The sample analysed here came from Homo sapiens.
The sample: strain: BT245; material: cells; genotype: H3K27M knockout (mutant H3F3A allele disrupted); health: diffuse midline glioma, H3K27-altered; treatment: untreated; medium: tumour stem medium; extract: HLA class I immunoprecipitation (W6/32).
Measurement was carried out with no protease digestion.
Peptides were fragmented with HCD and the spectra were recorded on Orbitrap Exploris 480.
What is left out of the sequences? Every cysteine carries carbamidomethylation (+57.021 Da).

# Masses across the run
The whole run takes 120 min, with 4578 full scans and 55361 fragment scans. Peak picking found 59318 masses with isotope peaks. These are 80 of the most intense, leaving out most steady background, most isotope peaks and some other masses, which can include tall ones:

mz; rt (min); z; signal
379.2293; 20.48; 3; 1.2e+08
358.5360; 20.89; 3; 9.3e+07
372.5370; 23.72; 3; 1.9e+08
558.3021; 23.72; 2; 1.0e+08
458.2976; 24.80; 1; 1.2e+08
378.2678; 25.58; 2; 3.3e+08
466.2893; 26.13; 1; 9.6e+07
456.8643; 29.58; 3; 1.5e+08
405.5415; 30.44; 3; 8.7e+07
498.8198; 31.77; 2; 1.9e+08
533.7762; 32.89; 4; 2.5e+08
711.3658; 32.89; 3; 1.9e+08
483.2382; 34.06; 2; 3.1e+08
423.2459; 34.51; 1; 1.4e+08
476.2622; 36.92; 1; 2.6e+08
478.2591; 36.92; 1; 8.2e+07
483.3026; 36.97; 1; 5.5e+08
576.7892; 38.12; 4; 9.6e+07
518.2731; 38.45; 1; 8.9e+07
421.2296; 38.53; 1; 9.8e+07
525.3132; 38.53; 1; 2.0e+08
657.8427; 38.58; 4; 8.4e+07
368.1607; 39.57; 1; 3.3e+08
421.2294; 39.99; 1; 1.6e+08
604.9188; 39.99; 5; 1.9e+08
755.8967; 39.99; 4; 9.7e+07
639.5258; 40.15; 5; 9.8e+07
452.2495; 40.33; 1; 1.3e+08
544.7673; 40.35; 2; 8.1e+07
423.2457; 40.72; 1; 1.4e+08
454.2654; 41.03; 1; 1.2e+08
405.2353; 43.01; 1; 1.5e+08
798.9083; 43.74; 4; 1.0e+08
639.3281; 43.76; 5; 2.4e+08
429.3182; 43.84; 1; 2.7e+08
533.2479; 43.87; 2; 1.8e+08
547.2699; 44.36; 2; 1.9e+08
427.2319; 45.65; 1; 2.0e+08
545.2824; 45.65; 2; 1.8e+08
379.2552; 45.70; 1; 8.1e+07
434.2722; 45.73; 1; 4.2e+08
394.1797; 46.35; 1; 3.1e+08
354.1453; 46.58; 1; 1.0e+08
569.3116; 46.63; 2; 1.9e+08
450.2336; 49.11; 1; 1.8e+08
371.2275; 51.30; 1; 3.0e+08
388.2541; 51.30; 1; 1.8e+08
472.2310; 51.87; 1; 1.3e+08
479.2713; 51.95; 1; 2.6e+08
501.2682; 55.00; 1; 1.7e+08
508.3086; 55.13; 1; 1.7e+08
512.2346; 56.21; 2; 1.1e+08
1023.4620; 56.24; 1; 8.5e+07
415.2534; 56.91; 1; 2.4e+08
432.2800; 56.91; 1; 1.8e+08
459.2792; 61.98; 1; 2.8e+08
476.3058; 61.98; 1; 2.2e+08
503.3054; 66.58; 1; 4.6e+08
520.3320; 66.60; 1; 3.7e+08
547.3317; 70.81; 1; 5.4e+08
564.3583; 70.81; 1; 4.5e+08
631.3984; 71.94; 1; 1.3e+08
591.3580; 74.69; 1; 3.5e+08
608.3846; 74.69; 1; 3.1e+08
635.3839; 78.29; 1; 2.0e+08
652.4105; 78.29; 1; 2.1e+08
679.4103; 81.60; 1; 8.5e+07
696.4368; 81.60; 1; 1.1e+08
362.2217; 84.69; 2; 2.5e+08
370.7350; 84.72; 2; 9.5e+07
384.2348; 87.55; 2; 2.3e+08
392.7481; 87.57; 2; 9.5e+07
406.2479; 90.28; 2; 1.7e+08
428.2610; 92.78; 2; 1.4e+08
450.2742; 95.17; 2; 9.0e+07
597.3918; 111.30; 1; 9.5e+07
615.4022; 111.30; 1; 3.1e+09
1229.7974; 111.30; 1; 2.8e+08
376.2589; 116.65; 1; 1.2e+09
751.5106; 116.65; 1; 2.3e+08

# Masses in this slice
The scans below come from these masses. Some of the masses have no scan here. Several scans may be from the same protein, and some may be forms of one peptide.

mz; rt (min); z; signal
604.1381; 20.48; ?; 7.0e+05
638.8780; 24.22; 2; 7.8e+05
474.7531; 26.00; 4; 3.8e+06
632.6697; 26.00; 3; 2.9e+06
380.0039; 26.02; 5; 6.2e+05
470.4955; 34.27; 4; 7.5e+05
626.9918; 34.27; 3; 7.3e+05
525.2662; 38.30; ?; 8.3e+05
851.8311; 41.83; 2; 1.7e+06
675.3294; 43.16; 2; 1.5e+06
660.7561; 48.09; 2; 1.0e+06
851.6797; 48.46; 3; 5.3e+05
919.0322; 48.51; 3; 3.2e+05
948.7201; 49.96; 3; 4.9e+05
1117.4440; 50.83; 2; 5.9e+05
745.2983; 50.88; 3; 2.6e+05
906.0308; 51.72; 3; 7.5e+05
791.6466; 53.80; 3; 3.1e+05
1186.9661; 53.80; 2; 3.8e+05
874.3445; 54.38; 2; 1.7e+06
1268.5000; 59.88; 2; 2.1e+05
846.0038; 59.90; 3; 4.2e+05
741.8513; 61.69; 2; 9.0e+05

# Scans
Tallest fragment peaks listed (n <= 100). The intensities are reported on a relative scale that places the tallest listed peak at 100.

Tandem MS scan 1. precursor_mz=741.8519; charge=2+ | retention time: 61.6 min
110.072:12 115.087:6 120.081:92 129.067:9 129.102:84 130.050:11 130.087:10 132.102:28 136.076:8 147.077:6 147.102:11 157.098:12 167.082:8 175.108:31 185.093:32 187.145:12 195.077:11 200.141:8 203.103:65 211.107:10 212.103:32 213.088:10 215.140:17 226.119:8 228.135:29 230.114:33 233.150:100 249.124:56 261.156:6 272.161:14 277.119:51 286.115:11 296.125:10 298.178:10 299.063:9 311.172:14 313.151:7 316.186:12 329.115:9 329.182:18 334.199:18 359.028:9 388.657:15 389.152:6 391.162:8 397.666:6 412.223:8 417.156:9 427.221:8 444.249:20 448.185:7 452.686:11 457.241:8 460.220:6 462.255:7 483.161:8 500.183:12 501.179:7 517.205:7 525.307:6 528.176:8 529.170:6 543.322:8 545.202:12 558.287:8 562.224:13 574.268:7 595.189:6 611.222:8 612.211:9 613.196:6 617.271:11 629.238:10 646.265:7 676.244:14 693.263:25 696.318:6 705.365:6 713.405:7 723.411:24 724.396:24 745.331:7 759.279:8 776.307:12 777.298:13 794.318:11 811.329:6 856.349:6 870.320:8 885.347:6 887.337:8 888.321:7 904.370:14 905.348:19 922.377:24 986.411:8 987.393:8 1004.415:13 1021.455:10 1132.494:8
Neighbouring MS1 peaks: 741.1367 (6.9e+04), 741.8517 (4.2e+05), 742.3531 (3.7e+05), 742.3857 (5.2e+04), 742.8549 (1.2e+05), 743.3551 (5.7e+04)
Candidate: FENGNMTQVQTTL
Estimated confidence: near certain
Source protein: Calponin-3 (CNN3, Q15417)
Assignments:
132.102	y1
233.150	y2
334.199	y3
462.255	y4
277.119	b2
391.162	b3
448.185	b4
562.224	b5
693.263	b6
794.318	b7
922.377	b8
1021.455	b9
215.140	y2-H2O
316.186	y3-H2O
444.249	y4-H2O
543.322	y5-H2O
545.202	b5-NH3
676.244	b6-NH3
776.307	b7-H2O
777.298	b7-NH3
904.370	b8-H2O
905.348	b8-NH3
1004.415	b9-NH3
1132.494	b10-NH3
249.124	a2
175.108	int TT-CO
185.093	int TT-H2O
200.141	int QV-CO
203.103	int TT
212.103	int TQ-H2O
228.135	int QV
230.114	int TQ
286.115	int NGN
311.172	int TQV-H2O
329.182	int TQV
417.156	int NGNM
457.241	int TQVQ
460.220	int MTQV
120.081	Imm-F

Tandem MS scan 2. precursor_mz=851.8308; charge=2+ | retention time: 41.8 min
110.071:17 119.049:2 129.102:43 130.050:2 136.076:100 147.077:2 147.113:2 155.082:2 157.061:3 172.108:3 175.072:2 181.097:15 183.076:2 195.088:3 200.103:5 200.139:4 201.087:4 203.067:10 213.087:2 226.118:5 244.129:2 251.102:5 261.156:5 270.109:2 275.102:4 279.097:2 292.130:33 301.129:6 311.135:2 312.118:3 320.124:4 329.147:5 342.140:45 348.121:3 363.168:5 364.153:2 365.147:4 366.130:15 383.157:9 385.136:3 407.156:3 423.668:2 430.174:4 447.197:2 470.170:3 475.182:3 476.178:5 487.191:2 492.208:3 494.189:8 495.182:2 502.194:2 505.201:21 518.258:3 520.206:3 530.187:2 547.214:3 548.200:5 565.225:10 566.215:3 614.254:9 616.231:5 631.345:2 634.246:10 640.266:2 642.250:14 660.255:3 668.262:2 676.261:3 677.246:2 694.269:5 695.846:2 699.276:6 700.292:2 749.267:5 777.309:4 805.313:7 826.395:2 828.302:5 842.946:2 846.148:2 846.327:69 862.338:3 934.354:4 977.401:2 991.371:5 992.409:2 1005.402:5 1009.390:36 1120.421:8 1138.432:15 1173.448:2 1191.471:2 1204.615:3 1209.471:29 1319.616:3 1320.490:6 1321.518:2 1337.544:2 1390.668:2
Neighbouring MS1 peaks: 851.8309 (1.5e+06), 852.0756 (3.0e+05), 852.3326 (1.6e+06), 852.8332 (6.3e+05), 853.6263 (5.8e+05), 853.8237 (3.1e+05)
Candidate: SDYQAEYPDEYHGE
Estimated confidence: near certain
Source protein: Calponin-3 (CNN3, Q15417)
Assignments:
342.140	y3
505.201	y4
634.246	y5
749.267	y6
846.327	y7
423.668	y7 2+
1009.390	y8
1138.432	y9
1209.471	y10
1337.544	y11
203.067	b2
366.130	b3
494.189	b4
565.225	b5
694.269	b6
130.050	y1-H2O
487.191	y4-H2O
616.231	y5-H2O
991.371	y8-H2O
1120.421	y9-H2O
1191.471	y10-H2O
1320.490	y11-NH3
660.255	y11-H2O 2+
348.121	b3-H2O
476.178	b4-H2O
547.214	b5-H2O
548.200	b5-NH3
676.261	b6-H2O
677.246	b6-NH3
175.072	a2
172.108	int QA-CO
183.076	int AE-H2O
195.088	int HG
200.103	int QA
201.087	int AE
213.087	int PD
251.102	int DY-CO
279.097	int DY
292.130	int YQ
301.129	int YH
311.135	int QAE-H2O
329.147	int QAE
363.168	int YQA
364.153	int AEY
407.156	int DYQ
430.174	int EYH
492.208	int YQAE
642.250	int PDEYH
699.276	int PDEYHG
110.071	Imm-H
136.076	Imm-Y

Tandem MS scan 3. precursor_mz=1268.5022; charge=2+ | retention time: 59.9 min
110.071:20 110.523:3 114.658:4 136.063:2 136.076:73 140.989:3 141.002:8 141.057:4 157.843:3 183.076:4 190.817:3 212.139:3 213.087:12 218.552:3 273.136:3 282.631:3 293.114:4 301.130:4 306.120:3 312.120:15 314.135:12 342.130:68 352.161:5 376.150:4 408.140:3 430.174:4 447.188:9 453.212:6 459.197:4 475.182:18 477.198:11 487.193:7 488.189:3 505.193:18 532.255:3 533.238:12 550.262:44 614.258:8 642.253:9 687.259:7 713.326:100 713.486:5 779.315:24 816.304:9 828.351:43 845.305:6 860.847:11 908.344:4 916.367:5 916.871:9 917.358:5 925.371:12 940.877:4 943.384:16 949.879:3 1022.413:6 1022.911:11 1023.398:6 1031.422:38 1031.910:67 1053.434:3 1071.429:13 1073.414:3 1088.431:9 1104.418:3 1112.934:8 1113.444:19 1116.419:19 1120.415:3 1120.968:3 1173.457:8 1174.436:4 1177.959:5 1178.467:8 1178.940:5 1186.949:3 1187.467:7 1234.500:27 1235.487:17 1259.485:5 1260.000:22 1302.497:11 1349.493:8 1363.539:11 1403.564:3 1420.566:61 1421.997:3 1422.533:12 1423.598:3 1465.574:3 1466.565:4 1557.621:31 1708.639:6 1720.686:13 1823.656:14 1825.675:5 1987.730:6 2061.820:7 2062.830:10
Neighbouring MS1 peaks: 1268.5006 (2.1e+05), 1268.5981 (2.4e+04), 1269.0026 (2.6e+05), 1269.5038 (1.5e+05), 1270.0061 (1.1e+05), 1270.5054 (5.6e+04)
Candidate: [-17.0265]-QAEYPDEYHGEYQDDYPRDY
Estimated confidence: near certain
Source protein: Calponin-3 (CNN3, Q15417)
Assignments:
453.212	y3
550.262	y4
713.326	y5
828.351	y6
943.384	y7
1071.429	y8
1234.500	y9
1363.539	y10
1420.566	y11
1557.621	y12
779.315	y12 2+
1720.686	y13
860.847	y13 2+
925.371	y14 2+
2061.820	y16
1031.422	y16 2+
1112.934	y17 2+
183.076	b2
312.120	b3
475.182	b4
687.259	b6
816.304	b7
1116.419	b9
1173.457	b10
1302.497	b11
1465.574	b12
1708.639	b14
1823.656	b15
1177.959	b19 2+
532.255	y4-H2O
533.238	y4-NH3
1053.434	y8-H2O
916.367	y14-H2O 2+
1022.413	y16-H2O 2+
1022.911	y16-NH3 2+
1104.418	y17-NH3 2+
447.188	a4
1088.431	a9
1259.485	precursor-H2O 2+
1260.000	precursor-NH3 2+
213.087	int PD
273.136	int YH-CO
293.114	int EY
301.130	int YH
342.130	int PDE
376.150	int YPD
408.140	int DEY
430.174	int EYH
487.193	int EYHG
505.193	int EYPD
642.253	int PDEYH
110.071	Imm-H
136.076	Imm-Y
916.871	y14-H2O 2+ M+1
1113.444	y17 2+ M+1
1178.467	b19 2+ M+1
1466.565	b12 M+1
2062.830	y16 M+1

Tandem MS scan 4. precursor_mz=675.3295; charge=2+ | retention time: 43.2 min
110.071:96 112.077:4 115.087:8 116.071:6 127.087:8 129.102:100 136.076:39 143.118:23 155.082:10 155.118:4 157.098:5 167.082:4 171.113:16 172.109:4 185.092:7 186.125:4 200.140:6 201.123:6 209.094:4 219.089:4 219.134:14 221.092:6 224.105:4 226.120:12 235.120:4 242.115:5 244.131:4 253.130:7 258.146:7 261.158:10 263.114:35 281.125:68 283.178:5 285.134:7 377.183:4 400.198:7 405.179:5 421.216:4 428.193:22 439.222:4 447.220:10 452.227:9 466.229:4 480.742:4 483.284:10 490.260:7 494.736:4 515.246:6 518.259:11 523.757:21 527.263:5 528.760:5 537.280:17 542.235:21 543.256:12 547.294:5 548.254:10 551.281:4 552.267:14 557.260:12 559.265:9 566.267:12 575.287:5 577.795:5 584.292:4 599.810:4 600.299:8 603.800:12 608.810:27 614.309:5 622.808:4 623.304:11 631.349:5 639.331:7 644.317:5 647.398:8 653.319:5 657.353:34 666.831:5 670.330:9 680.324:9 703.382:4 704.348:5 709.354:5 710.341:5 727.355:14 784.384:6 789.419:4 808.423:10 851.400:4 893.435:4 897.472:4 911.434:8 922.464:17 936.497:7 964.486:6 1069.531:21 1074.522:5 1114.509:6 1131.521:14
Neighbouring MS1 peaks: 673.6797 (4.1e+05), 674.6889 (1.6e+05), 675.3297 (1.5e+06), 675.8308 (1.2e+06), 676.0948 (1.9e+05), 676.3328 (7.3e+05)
Candidate: [+42.0106]-THFNKGPSYGLS
Estimated confidence: near certain
Source protein: Calponin-3 (CNN3, Q15417)
Assignments:
219.134	y2
439.222	y4
623.304	y6
680.324	y7
808.423	y8
922.464	y9
1069.531	y10
603.800	y11 2+
281.125	b2
428.193	b3
542.235	b4
670.330	b5
727.355	b6
911.434	b8
1131.521	b10
566.267	b10 2+
622.808	b11 2+
201.123	y2-H2O
258.146	y3-H2O
263.114	b2-H2O
893.435	b8-H2O
447.220	b8-H2O 2+
557.260	b10-H2O 2+
116.071	a1
253.130	a2
400.198	a3
127.087	int GP-CO
143.118	int GL-CO
155.082	int GP
157.098	int PS-CO
167.082	int PS-H2O
171.113	int GL
185.092	int PS
186.125	int KG
221.092	int YG
224.105	int GPS-H2O
242.115	int GPS
283.178	int KGP
285.134	int HF
405.179	int GPSY
518.259	int PSYGL
110.071	Imm-H
136.076	Imm-Y

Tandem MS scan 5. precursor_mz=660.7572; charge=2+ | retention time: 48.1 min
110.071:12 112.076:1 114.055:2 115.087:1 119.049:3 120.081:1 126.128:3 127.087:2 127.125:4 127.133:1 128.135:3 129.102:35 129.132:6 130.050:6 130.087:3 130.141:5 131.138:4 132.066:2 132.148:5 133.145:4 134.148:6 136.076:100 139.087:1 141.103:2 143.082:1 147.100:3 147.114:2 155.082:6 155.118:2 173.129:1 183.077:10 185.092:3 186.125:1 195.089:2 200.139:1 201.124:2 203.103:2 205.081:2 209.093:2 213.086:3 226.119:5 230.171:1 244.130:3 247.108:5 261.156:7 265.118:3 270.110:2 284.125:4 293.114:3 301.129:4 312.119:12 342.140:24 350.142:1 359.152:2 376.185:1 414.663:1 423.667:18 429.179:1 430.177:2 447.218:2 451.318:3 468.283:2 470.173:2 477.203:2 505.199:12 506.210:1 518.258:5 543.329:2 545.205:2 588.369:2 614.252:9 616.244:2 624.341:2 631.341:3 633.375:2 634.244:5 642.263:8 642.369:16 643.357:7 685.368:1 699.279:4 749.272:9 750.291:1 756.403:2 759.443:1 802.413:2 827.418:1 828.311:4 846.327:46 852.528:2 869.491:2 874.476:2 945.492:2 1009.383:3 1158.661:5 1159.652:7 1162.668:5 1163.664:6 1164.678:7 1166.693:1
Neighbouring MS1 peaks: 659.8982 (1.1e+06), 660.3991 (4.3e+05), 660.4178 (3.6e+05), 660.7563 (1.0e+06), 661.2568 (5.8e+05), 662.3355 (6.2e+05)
Against scan 3, the neutral mass is about 1215.49 Da lighter. Shared peaks include that scan's b2 and b3. Shifted by that mass, divided by the ion's charge: that scan's y11 to 205.081 (y2 here), y12 to 342.140 (y3 here), y13 to 505.199 (y4 here), y16 to 846.327 (y7 here), y16 2+ to 423.667 (y7 2+ here).
Candidate: [-17.0265]-QAEYPDEYHGE
Estimated confidence: near certain
Source protein: Calponin-3 (CNN3, Q15417)
Assignments:
205.081	y2
342.140	y3
505.199	y4
634.244	y5
749.272	y6
846.327	y7
423.667	y7 2+
1009.383	y8
183.077	b2
312.119	b3
130.050	y1-H2O
616.244	y5-H2O
828.311	y7-H2O
414.663	y7-H2O 2+
155.082	a2
284.125	a3
185.092	int PD-CO
195.089	int HG
213.086	int PD
265.118	int EY-CO
293.114	int EY
301.129	int YH
110.071	Imm-H
136.076	Imm-Y

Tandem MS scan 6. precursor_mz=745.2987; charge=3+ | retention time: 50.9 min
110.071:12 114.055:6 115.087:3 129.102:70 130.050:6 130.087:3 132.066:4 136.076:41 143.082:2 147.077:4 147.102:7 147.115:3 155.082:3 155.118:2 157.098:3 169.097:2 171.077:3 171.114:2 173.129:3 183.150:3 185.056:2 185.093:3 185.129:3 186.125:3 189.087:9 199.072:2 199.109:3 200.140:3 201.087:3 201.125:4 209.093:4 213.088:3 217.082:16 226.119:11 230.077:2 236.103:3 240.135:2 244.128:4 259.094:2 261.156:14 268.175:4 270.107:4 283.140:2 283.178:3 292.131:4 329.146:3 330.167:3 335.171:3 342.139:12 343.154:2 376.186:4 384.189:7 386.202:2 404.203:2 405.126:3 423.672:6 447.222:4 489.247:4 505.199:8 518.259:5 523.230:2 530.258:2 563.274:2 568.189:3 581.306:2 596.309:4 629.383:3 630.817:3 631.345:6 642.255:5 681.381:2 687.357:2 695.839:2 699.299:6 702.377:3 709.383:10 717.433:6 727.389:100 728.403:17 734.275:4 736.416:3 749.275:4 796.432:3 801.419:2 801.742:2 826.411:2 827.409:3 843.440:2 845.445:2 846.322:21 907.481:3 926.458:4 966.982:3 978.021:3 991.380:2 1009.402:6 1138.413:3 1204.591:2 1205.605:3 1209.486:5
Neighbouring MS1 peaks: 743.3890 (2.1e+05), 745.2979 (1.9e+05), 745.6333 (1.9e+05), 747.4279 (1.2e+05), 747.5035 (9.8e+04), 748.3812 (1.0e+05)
Relative to scan 2, this peptide measures about 531.23 Da heavier. Recurring here: scan 2's y3, y4, y6, y7, y7 2+, y8, y9 and y10.
Candidate: SEISDSDYQAEYPDEYHGE
Estimated confidence: near certain
Source protein: Calponin-3 (CNN3, Q15417)
Assignments:
342.139	y3
505.199	y4
749.275	y6
846.322	y7
423.672	y7 2+
1009.402	y8
1138.413	y9
1209.486	y10
217.082	b2
330.167	b3
734.275	b7
130.050	y1-H2O
991.380	y8-H2O
199.072	b2-H2O
189.087	a2
329.146	int QAE
405.126	int SDSD
642.255	int PDEYH
110.071	Imm-H
136.076	Imm-Y

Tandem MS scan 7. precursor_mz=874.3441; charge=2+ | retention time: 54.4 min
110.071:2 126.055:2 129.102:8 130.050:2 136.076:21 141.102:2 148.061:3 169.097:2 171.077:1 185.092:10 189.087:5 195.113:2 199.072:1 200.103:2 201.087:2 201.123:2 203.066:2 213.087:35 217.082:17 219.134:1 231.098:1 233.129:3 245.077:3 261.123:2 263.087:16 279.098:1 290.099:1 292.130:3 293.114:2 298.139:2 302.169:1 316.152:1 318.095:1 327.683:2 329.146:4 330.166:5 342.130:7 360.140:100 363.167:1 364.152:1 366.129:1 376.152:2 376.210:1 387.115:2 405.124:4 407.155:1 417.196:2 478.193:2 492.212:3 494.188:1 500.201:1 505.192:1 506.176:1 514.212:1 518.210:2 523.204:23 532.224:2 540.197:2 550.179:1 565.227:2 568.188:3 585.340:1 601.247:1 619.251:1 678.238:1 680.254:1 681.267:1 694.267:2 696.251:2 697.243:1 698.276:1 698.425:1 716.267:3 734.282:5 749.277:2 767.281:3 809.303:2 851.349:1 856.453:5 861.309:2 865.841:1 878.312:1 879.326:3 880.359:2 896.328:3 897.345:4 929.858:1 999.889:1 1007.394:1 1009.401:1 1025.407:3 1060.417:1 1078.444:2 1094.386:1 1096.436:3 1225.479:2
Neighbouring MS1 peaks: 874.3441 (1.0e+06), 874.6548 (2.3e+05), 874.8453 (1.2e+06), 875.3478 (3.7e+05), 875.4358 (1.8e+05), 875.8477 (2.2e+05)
Relative to scan 6, this peptide measures about 486.20 Da lighter. The peaks in common include that scan's b2, b3 and b7. Shifted by that mass: that scan's y8 to 523.204 (y4 here).
Candidate: SEISDSDYQAEYPDE
Estimated confidence: near certain
Source protein: Calponin-3 (CNN3, Q15417)
Assignments:
148.061	y1
263.087	y2
360.140	y3
523.204	y4
851.349	y7
217.082	b2
330.166	b3
417.196	b4
532.224	b5
619.251	b6
734.282	b7
897.345	b8
1025.407	b9
1096.436	b10
1225.479	b11
130.050	y1-H2O
245.077	y2-H2O
342.130	y3-H2O
505.192	y4-H2O
199.072	b2-H2O
514.212	b5-H2O
601.247	b6-H2O
716.267	b7-H2O
879.326	b8-H2O
1007.394	b9-H2O
1078.444	b10-H2O
189.087	a2
302.169	a3
865.841	precursor-NH3 2+
185.092	int PD-CO
200.103	int QA
201.087	int AE
201.123	int IS
203.066	int SD
213.087	int PD
233.129	int YP-CO
261.123	int YP
279.098	int DY
290.099	int SDS
292.130	int YQ
293.114	int EY
298.139	int ISD-H2O
316.152	int ISD
318.095	int DSD
329.146	int QAE
363.167	int YQA
364.152	int AEY
366.129	int SDY
376.152	int YPD
405.124	int SDSD
407.155	int DYQ
478.193	int DYQA
492.212	int YQAE
494.188	int SDYQ
136.076	Imm-Y

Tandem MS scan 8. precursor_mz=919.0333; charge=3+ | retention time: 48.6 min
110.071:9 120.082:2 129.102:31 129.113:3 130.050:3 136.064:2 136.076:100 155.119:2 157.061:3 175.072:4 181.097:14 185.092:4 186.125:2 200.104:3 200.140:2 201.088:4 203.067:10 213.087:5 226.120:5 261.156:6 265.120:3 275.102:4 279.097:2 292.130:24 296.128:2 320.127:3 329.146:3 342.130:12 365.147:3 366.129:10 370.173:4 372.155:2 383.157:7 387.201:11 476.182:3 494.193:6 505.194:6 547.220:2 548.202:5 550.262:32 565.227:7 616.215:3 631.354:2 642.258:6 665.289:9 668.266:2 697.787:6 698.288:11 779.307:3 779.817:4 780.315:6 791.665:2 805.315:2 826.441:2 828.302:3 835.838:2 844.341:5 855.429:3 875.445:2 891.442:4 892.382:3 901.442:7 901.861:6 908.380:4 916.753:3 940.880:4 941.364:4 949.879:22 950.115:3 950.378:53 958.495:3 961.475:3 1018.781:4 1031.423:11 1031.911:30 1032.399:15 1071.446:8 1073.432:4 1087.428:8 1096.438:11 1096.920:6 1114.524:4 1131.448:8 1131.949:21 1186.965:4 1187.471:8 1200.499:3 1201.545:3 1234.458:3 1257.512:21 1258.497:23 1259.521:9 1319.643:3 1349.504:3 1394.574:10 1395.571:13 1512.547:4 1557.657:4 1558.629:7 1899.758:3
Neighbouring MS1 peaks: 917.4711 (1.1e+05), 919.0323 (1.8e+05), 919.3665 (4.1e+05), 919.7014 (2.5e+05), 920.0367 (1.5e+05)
Relative to scan 2, this peptide measures about 1052.43 Da heavier. Recurring here: scan 2's b2, b3, b4 and b5. Shifted by that mass, divided by the ion's charge: scan 2's y3 to 1394.574 (y11 here), y7 2+ to 949.879 (y15 2+ here).
Candidate: SDYQAEYPDEYHGEYQDDYPRD
Estimated confidence: near certain
Source protein: Calponin-3 (CNN3, Q15417)
Assignments:
387.201	y3
550.262	y4
665.289	y5
780.315	y6
908.380	y7
1071.446	y8
1200.499	y9
1257.512	y10
1394.574	y11
697.787	y11 2+
779.307	y12 2+
949.879	y15 2+
1031.423	y16 2+
1131.448	y18 2+
203.067	b2
366.129	b3
494.193	b4
565.227	b5
370.173	y3-NH3
940.880	y15-H2O 2+
941.364	y15-NH3 2+
1087.428	y17-NH3 2+
1186.965	y19-NH3 2+
476.182	b4-H2O
547.220	b5-H2O
548.202	b5-NH3
175.072	a2
185.092	int PD-CO
200.104	int QA
201.088	int AE
213.087	int PD
279.097	int DY
292.130	int YQ
329.146	int QAE
342.130	int PDE
505.194	int EYPD
642.258	int PDEYH
110.071	Imm-H
129.113	Imm-R
136.076	Imm-Y
1131.949	y18 2+ M+1
1187.471	y19-NH3 2+ M+1
1395.571	y11 M+1

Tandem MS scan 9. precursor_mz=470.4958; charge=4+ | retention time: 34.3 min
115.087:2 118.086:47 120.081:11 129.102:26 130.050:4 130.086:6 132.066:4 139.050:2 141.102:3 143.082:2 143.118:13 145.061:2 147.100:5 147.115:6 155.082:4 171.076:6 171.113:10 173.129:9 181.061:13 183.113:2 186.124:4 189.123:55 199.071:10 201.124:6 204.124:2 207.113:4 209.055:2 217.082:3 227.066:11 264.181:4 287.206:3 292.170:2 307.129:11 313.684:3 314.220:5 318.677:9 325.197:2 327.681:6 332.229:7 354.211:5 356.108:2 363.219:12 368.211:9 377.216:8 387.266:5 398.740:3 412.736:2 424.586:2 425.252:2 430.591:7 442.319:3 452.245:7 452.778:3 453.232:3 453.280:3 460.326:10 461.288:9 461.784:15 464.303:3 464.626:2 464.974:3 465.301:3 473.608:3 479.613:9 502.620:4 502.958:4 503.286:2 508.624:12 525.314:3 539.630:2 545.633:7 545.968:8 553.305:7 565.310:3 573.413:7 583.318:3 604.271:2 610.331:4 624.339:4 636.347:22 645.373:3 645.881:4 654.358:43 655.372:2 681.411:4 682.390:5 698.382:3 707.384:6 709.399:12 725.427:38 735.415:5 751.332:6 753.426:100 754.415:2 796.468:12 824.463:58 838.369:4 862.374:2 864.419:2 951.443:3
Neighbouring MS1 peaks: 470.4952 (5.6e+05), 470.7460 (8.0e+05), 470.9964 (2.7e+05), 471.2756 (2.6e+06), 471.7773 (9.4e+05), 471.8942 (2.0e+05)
Candidate: [-17.0265]-QDESFTRGSDSLIKGKK
Estimated confidence: near certain
Source protein: Prohibitin-2 (PHB2, Q99623)
Assignments:
147.115	y1
332.229	y3
460.326	y4
573.413	y5
287.206	y5 2+
387.266	y7 2+
645.373	y12 2+
430.591	y12 3+
479.613	y13 3+
508.624	y14 3+
227.066	b2
356.108	b3
129.102	y1-H2O
130.086	y1-NH3
314.220	y3-H2O
753.426	y14-H2O 2+
209.055	b2-H2O
199.071	a2
120.081	Imm-F
645.881	y12 2+ M+1

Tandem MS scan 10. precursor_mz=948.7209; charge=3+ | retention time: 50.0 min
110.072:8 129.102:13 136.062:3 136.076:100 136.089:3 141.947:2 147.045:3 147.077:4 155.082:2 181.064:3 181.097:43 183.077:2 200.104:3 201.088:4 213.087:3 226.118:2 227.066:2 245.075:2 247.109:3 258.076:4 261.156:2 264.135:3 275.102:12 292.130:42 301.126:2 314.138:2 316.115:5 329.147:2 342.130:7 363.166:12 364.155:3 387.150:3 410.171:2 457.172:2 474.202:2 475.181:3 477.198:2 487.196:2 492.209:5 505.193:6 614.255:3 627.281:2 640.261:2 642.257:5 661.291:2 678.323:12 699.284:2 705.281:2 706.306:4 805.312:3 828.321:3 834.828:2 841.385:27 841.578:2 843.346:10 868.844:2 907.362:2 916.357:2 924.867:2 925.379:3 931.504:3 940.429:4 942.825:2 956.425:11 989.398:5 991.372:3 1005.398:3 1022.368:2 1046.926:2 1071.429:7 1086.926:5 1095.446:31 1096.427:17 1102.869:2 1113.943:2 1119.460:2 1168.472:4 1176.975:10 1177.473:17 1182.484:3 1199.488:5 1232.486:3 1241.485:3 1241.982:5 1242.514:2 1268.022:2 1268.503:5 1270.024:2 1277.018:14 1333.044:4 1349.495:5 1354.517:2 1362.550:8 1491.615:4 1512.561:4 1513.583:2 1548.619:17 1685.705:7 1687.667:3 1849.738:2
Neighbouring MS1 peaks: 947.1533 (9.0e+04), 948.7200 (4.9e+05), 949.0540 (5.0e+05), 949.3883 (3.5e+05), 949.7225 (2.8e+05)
Candidate: YQAEYPDEYHGEYQDDYPRDYQ
Estimated confidence: near certain
Source protein: Calponin-3 (CNN3, Q15417)
Assignments:
147.077	y1
678.323	y5
841.385	y6
956.425	y7
1071.429	y8
1199.488	y9
1362.550	y10
1491.615	y11
1548.619	y12
1685.705	y13
843.346	y13 2+
924.867	y14 2+
989.398	y15 2+
1046.926	y16 2+
1095.446	y17 2+
1176.975	y18 2+
1241.485	y19 2+
1277.018	y20 2+
292.130	b2
363.166	b3
492.209	b4
1268.022	b20 2+
661.291	y5-NH3
1182.484	y9-NH3
834.828	y13-NH3 2+
916.357	y14-NH3 2+
1086.926	y17-NH3 2+
1168.472	y18-NH3 2+
1232.486	y19-H2O 2+
1268.503	y20-NH3 2+
275.102	b2-NH3
474.202	b4-H2O
475.181	b4-NH3
640.261	b10-NH3 2+
264.135	a2
183.077	int AE-H2O
200.104	int QA
201.088	int AE
213.087	int PD
227.066	int DE-H2O
245.075	int DE
329.147	int QAE
342.130	int PDE
487.196	int EYHG
505.193	int EYPD
642.257	int PDEYH
110.072	Imm-H
136.076	Imm-Y
1177.473	y18 2+ M+1
1241.982	y19 2+ M+1

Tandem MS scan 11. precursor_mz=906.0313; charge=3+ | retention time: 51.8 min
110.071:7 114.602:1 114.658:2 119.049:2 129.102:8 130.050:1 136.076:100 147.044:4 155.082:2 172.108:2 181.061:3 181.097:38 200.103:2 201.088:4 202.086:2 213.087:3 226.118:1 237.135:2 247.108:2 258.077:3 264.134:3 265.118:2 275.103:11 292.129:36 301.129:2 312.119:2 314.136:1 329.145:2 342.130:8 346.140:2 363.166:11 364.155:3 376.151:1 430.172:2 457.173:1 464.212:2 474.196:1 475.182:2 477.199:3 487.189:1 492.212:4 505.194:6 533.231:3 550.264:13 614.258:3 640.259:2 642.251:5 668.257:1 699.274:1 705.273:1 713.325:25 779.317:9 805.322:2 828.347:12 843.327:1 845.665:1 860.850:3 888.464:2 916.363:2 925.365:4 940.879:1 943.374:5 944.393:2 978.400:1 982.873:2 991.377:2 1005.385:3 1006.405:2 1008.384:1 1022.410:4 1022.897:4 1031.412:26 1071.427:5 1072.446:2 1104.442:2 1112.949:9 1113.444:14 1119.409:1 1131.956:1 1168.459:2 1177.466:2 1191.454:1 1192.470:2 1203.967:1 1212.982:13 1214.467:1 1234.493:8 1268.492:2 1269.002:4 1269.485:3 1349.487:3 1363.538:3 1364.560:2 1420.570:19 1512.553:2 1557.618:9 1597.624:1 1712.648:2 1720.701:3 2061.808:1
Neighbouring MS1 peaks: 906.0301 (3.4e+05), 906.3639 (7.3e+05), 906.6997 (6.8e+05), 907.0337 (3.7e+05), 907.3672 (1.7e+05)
Against scan 10, the neutral mass is about 128.07 Da lighter. Recurring here: that scan's b2, b3 and b4. Moved by the same mass: scan 10's y5 to 550.264 (y4 here), y6 to 713.325 (y5 here), y7 to 828.347 (y6 here), y8 to 943.374 (y7 here), y9 to 1071.427 (y8 here).
Candidate: YQAEYPDEYHGEYQDDYPRDY
Estimated confidence: near certain
Source protein: Calponin-3 (CNN3, Q15417)
Assignments:
550.264	y4
713.325	y5
828.347	y6
943.374	y7
1071.427	y8
1234.493	y9
1363.538	y10
1420.570	y11
1557.618	y12
779.317	y12 2+
1720.701	y13
860.850	y13 2+
925.365	y14 2+
982.873	y15 2+
2061.808	y16
1031.412	y16 2+
1112.949	y17 2+
1177.466	y18 2+
1212.982	y19 2+
292.129	b2
363.166	b3
492.212	b4
533.231	y4-NH3
916.363	y14-H2O 2+
1022.410	y16-H2O 2+
1022.897	y16-NH3 2+
1104.442	y17-NH3 2+
1168.459	y18-H2O 2+
1203.967	y19-H2O 2+
1268.492	y20-NH3 2+
275.103	b2-NH3
346.140	b3-NH3
474.196	b4-H2O
475.182	b4-NH3
978.400	b8-H2O
640.259	b10-NH3 2+
668.257	b11-H2O 2+
264.134	a2
464.212	a4
172.108	int QA-CO
200.103	int QA
201.088	int AE
213.087	int PD
301.129	int YH
329.145	int QAE
342.130	int PDE
376.151	int YPD
430.172	int EYH
505.194	int EYPD
642.251	int PDEYH
699.274	int PDEYHG
110.071	Imm-H
136.076	Imm-Y
1113.444	y17 2+ M+1
1269.002	y20-NH3 2+ M+1

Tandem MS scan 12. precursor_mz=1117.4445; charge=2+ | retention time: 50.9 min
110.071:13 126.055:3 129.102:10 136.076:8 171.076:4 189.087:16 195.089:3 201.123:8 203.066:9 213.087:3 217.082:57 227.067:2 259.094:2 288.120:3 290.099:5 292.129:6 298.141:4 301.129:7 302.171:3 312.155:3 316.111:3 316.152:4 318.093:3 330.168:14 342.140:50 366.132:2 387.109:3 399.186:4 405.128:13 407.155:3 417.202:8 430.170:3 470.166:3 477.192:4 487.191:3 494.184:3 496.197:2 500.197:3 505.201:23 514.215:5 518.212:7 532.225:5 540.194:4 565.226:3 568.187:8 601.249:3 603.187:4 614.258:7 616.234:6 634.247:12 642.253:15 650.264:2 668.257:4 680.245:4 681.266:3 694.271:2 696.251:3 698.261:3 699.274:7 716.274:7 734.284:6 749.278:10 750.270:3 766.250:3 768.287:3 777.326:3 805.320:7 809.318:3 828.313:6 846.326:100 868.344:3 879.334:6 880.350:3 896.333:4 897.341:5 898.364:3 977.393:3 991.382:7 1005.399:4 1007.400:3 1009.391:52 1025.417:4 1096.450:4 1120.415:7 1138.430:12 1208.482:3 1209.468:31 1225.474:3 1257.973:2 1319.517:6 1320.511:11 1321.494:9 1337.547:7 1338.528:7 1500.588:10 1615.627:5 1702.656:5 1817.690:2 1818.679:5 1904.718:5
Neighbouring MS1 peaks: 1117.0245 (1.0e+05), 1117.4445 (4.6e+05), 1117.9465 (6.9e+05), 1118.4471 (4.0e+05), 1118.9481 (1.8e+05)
Same neutral mass as scan 6, in a different charge state and at about the same time. Shared peaks include scan 6's b7, y3, y4, y6, y7, y8, y9 and y10.
Candidate: SEISDSDYQAEYPDEYHGE
Estimated confidence: near certain
Source protein: Calponin-3 (CNN3, Q15417)
Assignments:
342.140	y3
505.201	y4
634.247	y5
749.278	y6
846.326	y7
1009.391	y8
1138.430	y9
1209.468	y10
1337.547	y11
1500.588	y12
1615.627	y13
1702.656	y14
1817.690	y15
1904.718	y16
217.082	b2
330.168	b3
417.202	b4
532.225	b5
734.284	b7
897.341	b8
1025.417	b9
1096.450	b10
1225.474	b11
487.191	y4-H2O
616.234	y5-H2O
828.313	y7-H2O
991.382	y8-H2O
1120.415	y9-H2O
1319.517	y11-H2O
1320.511	y11-NH3
312.155	b3-H2O
399.186	b4-H2O
514.215	b5-H2O
601.249	b6-H2O
716.274	b7-H2O
879.334	b8-H2O
1007.400	b9-H2O
1208.482	b11-NH3
189.087	a2
302.171	a3
195.089	int HG
201.123	int IS
203.066	int SD
213.087	int PD
290.099	int SDS
292.129	int YQ
298.141	int ISD-H2O
301.129	int YH
316.152	int ISD
318.093	int DSD
366.132	int SDY
405.128	int SDSD
407.155	int DYQ
430.170	int EYH
494.184	int SDYQ
642.253	int PDEYH
699.274	int PDEYHG
110.071	Imm-H
136.076	Imm-Y
1818.679	y15 M+1

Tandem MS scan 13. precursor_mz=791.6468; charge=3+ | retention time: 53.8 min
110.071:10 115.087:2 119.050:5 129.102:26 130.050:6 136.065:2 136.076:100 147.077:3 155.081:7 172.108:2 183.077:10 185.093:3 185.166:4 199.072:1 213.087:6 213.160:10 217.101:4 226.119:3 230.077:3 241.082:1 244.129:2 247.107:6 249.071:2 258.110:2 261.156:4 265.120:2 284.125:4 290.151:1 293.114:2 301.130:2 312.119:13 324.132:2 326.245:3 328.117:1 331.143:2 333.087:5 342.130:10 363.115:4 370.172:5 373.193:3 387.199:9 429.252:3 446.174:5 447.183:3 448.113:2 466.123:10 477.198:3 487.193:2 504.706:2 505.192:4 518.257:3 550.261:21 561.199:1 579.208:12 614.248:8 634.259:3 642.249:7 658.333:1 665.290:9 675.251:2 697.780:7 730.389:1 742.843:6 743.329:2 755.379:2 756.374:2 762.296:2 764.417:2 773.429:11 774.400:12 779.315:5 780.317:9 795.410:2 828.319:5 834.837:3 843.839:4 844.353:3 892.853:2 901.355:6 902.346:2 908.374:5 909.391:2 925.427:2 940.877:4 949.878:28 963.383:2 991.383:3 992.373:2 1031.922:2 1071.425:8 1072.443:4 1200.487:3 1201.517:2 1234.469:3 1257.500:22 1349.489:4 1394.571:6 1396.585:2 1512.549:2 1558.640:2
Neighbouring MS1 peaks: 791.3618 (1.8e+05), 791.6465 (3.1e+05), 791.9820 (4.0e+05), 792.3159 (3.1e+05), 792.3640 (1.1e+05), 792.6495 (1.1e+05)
Against scan 3, the neutral mass is about 163.07 Da lighter. Recurring here: that scan's b2 and b3. Moved by the same mass: scan 3's y4 to 387.199 (y3 here), y5 to 550.261 (y4 here), y6 to 665.290 (y5 here), y7 to 780.317 (y6 here), y8 to 908.374 (y7 here).
Candidate: [-17.0265]-QAEYPDEYHGEYQDDYPRD
Estimated confidence: near certain
Source protein: Calponin-3 (CNN3, Q15417)
Assignments:
290.151	y2
387.199	y3
550.261	y4
665.290	y5
780.317	y6
908.374	y7
1071.425	y8
1200.487	y9
1257.500	y10
1394.571	y11
697.780	y11 2+
779.315	y12 2+
843.839	y13 2+
901.355	y14 2+
949.878	y15 2+
183.077	b2
312.119	b3
370.172	y3-NH3
762.296	y6-H2O
446.174	y7-NH3 2+
834.837	y13-H2O 2+
892.853	y14-NH3 2+
940.877	y15-H2O 2+
155.081	a2
284.125	a3
185.093	int PD-CO
213.087	int PD
265.120	int EY-CO
293.114	int EY
301.130	int YH
324.132	int HGE
342.130	int PDE
487.193	int EYHG
505.192	int EYPD
642.249	int PDEYH
110.071	Imm-H
136.076	Imm-Y

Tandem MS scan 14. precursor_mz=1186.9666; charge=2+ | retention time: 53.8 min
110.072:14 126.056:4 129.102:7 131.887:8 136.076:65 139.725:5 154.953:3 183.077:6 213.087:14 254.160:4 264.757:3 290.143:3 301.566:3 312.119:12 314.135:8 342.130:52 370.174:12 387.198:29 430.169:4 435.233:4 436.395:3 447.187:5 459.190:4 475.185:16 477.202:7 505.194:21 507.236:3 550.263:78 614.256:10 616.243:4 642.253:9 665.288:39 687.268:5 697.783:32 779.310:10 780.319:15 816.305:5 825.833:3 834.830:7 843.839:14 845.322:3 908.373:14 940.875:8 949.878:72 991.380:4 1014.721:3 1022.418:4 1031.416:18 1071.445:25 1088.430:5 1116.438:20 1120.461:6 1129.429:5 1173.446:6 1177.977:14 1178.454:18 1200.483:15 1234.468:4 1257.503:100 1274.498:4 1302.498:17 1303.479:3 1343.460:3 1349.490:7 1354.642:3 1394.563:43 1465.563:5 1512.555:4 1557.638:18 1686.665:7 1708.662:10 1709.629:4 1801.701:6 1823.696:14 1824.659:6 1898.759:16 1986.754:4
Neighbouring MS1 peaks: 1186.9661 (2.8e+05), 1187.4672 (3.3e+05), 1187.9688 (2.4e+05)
Same neutral mass as scan 13, at another charge and at about the same time. Shared peaks include that scan's y8, y9, y10, y11, y11 2+, y12 2+, y13 2+ and y15 2+.
Candidate: [-17.0265]-QAEYPDEYHGEYQDDYPRD
Estimated confidence: near certain
Source protein: Calponin-3 (CNN3, Q15417)
Assignments:
290.143	y2
387.198	y3
550.263	y4
665.288	y5
780.319	y6
908.373	y7
1071.445	y8
1200.483	y9
1257.503	y10
1394.563	y11
697.783	y11 2+
1557.638	y12
779.310	y12 2+
1686.665	y13
843.839	y13 2+
1801.701	y14
1898.759	y15
949.878	y15 2+
1031.416	y16 2+
183.077	b2
312.119	b3
475.185	b4
687.268	b6
816.305	b7
1116.438	b9
1173.446	b10
1302.498	b11
1465.563	b12
1708.662	b14
1823.696	b15
1986.754	b16
1120.461	b18 2+
370.174	y3-NH3
834.830	y13-H2O 2+
940.875	y15-H2O 2+
1022.418	y16-H2O 2+
447.187	a4
1088.430	a9
1274.498	a11
1177.977	precursor-H2O 2+
1178.454	precursor-NH3 2+
213.087	int PD
254.160	int PR
342.130	int PDE
505.194	int EYPD
642.253	int PDEYH
110.072	Imm-H
136.076	Imm-Y

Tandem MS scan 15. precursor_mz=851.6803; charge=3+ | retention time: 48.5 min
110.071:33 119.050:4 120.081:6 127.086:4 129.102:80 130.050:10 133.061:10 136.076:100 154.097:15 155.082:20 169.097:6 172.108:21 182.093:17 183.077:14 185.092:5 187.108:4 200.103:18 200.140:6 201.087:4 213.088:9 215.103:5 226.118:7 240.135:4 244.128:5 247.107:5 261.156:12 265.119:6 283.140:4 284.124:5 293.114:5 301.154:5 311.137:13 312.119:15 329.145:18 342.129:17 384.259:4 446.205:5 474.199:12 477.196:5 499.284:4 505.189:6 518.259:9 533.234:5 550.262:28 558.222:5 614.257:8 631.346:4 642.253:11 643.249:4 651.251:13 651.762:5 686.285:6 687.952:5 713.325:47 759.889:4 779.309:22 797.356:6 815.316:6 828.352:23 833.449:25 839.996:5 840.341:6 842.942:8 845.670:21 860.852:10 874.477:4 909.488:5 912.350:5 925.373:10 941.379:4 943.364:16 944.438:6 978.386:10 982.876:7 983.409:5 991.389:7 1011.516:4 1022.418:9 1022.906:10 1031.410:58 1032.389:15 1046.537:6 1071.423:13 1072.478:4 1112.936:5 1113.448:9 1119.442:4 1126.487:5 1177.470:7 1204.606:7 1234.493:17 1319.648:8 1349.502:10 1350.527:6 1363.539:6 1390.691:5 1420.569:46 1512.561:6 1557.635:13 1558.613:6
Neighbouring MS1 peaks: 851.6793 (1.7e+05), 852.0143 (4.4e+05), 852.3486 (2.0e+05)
Relative to scan 3, this peptide measures about 17.03 Da heavier. Recurring here: scan 3's y10, y11, y12, y12 2+, y13 2+, y14 2+, y16 2+ and y17 2+. Shifted by that mass: that scan's b2 to 200.103, b3 to 329.145.
Candidate: QAEYPDEYHGEYQDDYPRDY
Estimated confidence: near certain
Source protein: Calponin-3 (CNN3, Q15417)
Assignments:
550.262	y4
713.325	y5
828.352	y6
943.364	y7
1071.423	y8
1234.493	y9
1363.539	y10
1420.569	y11
1557.635	y12
779.309	y12 2+
860.852	y13 2+
925.373	y14 2+
982.876	y15 2+
1031.410	y16 2+
1112.936	y17 2+
1177.470	y18 2+
200.103	b2
329.145	b3
533.234	y4-NH3
1022.418	y16-H2O 2+
1022.906	y16-NH3 2+
182.093	b2-H2O
183.077	b2-NH3
311.137	b3-H2O
312.119	b3-NH3
474.199	b4-H2O
686.285	b6-H2O
815.316	b7-H2O
978.386	b8-H2O
558.222	b9-H2O 2+
651.251	b11-H2O 2+
651.762	b11-NH3 2+
912.350	b15-NH3 2+
172.108	a2
301.154	a3
845.670	precursor-H2O 3+
185.092	int PD-CO
201.087	int AE
213.088	int PD
265.119	int EY-CO
293.114	int EY
342.129	int PDE
505.189	int EYPD
642.253	int PDEYH
110.071	Imm-H
136.076	Imm-Y

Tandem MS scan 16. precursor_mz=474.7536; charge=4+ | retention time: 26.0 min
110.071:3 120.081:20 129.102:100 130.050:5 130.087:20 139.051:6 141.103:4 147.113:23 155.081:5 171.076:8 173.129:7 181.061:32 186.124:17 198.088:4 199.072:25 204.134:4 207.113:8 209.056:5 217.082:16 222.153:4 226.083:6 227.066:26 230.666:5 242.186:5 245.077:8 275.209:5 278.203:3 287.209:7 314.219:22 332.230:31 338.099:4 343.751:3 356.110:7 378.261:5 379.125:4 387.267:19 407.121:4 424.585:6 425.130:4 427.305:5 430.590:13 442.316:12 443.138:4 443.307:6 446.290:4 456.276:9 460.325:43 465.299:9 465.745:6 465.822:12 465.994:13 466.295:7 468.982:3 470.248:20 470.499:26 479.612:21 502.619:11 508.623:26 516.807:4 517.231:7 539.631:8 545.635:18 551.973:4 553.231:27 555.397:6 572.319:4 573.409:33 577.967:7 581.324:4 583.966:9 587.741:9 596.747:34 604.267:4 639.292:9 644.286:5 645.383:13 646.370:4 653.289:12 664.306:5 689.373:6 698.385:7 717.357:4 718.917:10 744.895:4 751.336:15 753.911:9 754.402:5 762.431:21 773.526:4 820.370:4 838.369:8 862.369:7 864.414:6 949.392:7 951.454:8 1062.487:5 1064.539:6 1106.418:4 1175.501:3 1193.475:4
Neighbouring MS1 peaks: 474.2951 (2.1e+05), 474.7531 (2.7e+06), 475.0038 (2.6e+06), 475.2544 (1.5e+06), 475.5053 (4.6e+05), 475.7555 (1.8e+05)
Relative to scan 9, the neutral mass is about 17.03 Da heavier. Shared peaks include that scan's y4, y5, y5 2+, y7 2+, y12 2+, y12 3+, y13 3+ and y14 3+.
Candidate: QDESFTRGSDSLIKGKK
Estimated confidence: near certain
Source protein: Prohibitin-2 (PHB2, Q99623)
Assignments:
147.113	y1
275.209	y2
332.230	y3
460.325	y4
230.666	y4 2+
573.409	y5
287.209	y5 2+
343.751	y6 2+
773.526	y7
387.267	y7 2+
516.807	y10 2+
645.383	y12 2+
430.590	y12 3+
718.917	y13 2+
479.612	y13 3+
762.431	y14 2+
508.623	y14 3+
583.966	b16 3+
129.102	y1-H2O
130.087	y1-NH3
314.219	y3-H2O
442.316	y4-H2O
222.153	y4-NH3 2+
378.261	y7-H2O 2+
226.083	b2-H2O
227.066	b2-NH3
356.110	b3-NH3
443.138	b4-NH3
553.231	b10-H2O 2+
1193.475	b11-NH3
596.747	b11-H2O 2+
653.289	b12-H2O 2+
470.248	precursor-H2O 4+
470.499	precursor-NH3 4+
186.124	int KG
199.072	int ES-H2O
217.082	int ES
242.186	int IK
245.077	int DE
427.305	int IKGK
120.081	Imm-F

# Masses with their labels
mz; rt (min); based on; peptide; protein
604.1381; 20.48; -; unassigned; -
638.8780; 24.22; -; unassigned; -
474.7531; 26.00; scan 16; QDESFTRGSDSLIKGKK; PHB2
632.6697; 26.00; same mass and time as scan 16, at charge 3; QDESFTRGSDSLIKGKK; PHB2
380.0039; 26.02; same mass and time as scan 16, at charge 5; QDESFTRGSDSLIKGKK; PHB2
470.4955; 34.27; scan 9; [-17.0265]-QDESFTRGSDSLIKGKK; PHB2
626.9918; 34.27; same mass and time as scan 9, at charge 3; [-17.0265]-QDESFTRGSDSLIKGKK; PHB2
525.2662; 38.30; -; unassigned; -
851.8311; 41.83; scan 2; SDYQAEYPDEYHGE; CNN3
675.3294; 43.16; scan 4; [+42.0106]-THFNKGPSYGLS; CNN3
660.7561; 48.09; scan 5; [-17.0265]-QAEYPDEYHGE; CNN3
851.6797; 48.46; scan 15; QAEYPDEYHGEYQDDYPRDY; CNN3
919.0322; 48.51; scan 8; SDYQAEYPDEYHGEYQDDYPRD; CNN3
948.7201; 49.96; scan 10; YQAEYPDEYHGEYQDDYPRDYQ; CNN3
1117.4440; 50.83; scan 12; SEISDSDYQAEYPDEYHGE; CNN3
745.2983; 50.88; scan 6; SEISDSDYQAEYPDEYHGE; CNN3
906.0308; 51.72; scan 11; YQAEYPDEYHGEYQDDYPRDY; CNN3
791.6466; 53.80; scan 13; [-17.0265]-QAEYPDEYHGEYQDDYPRD; CNN3
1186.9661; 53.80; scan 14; [-17.0265]-QAEYPDEYHGEYQDDYPRD; CNN3
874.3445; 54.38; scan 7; SEISDSDYQAEYPDE; CNN3
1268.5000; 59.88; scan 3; [-17.0265]-QAEYPDEYHGEYQDDYPRDY; CNN3
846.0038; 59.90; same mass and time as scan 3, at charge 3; [-17.0265]-QAEYPDEYHGEYQDDYPRDY; CNN3
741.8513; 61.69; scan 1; FENGNMTQVQTTL; CNN3

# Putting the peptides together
- Scans 1, 2, 3, 4, 5, 6, 7, 8, 10, 11, 12, 13, 14 and 15: 11 peptides of Calponin-3 (CNN3, Q15417). These scans cover residues 2-13, 110-122 and 293-321 of its 329 residues.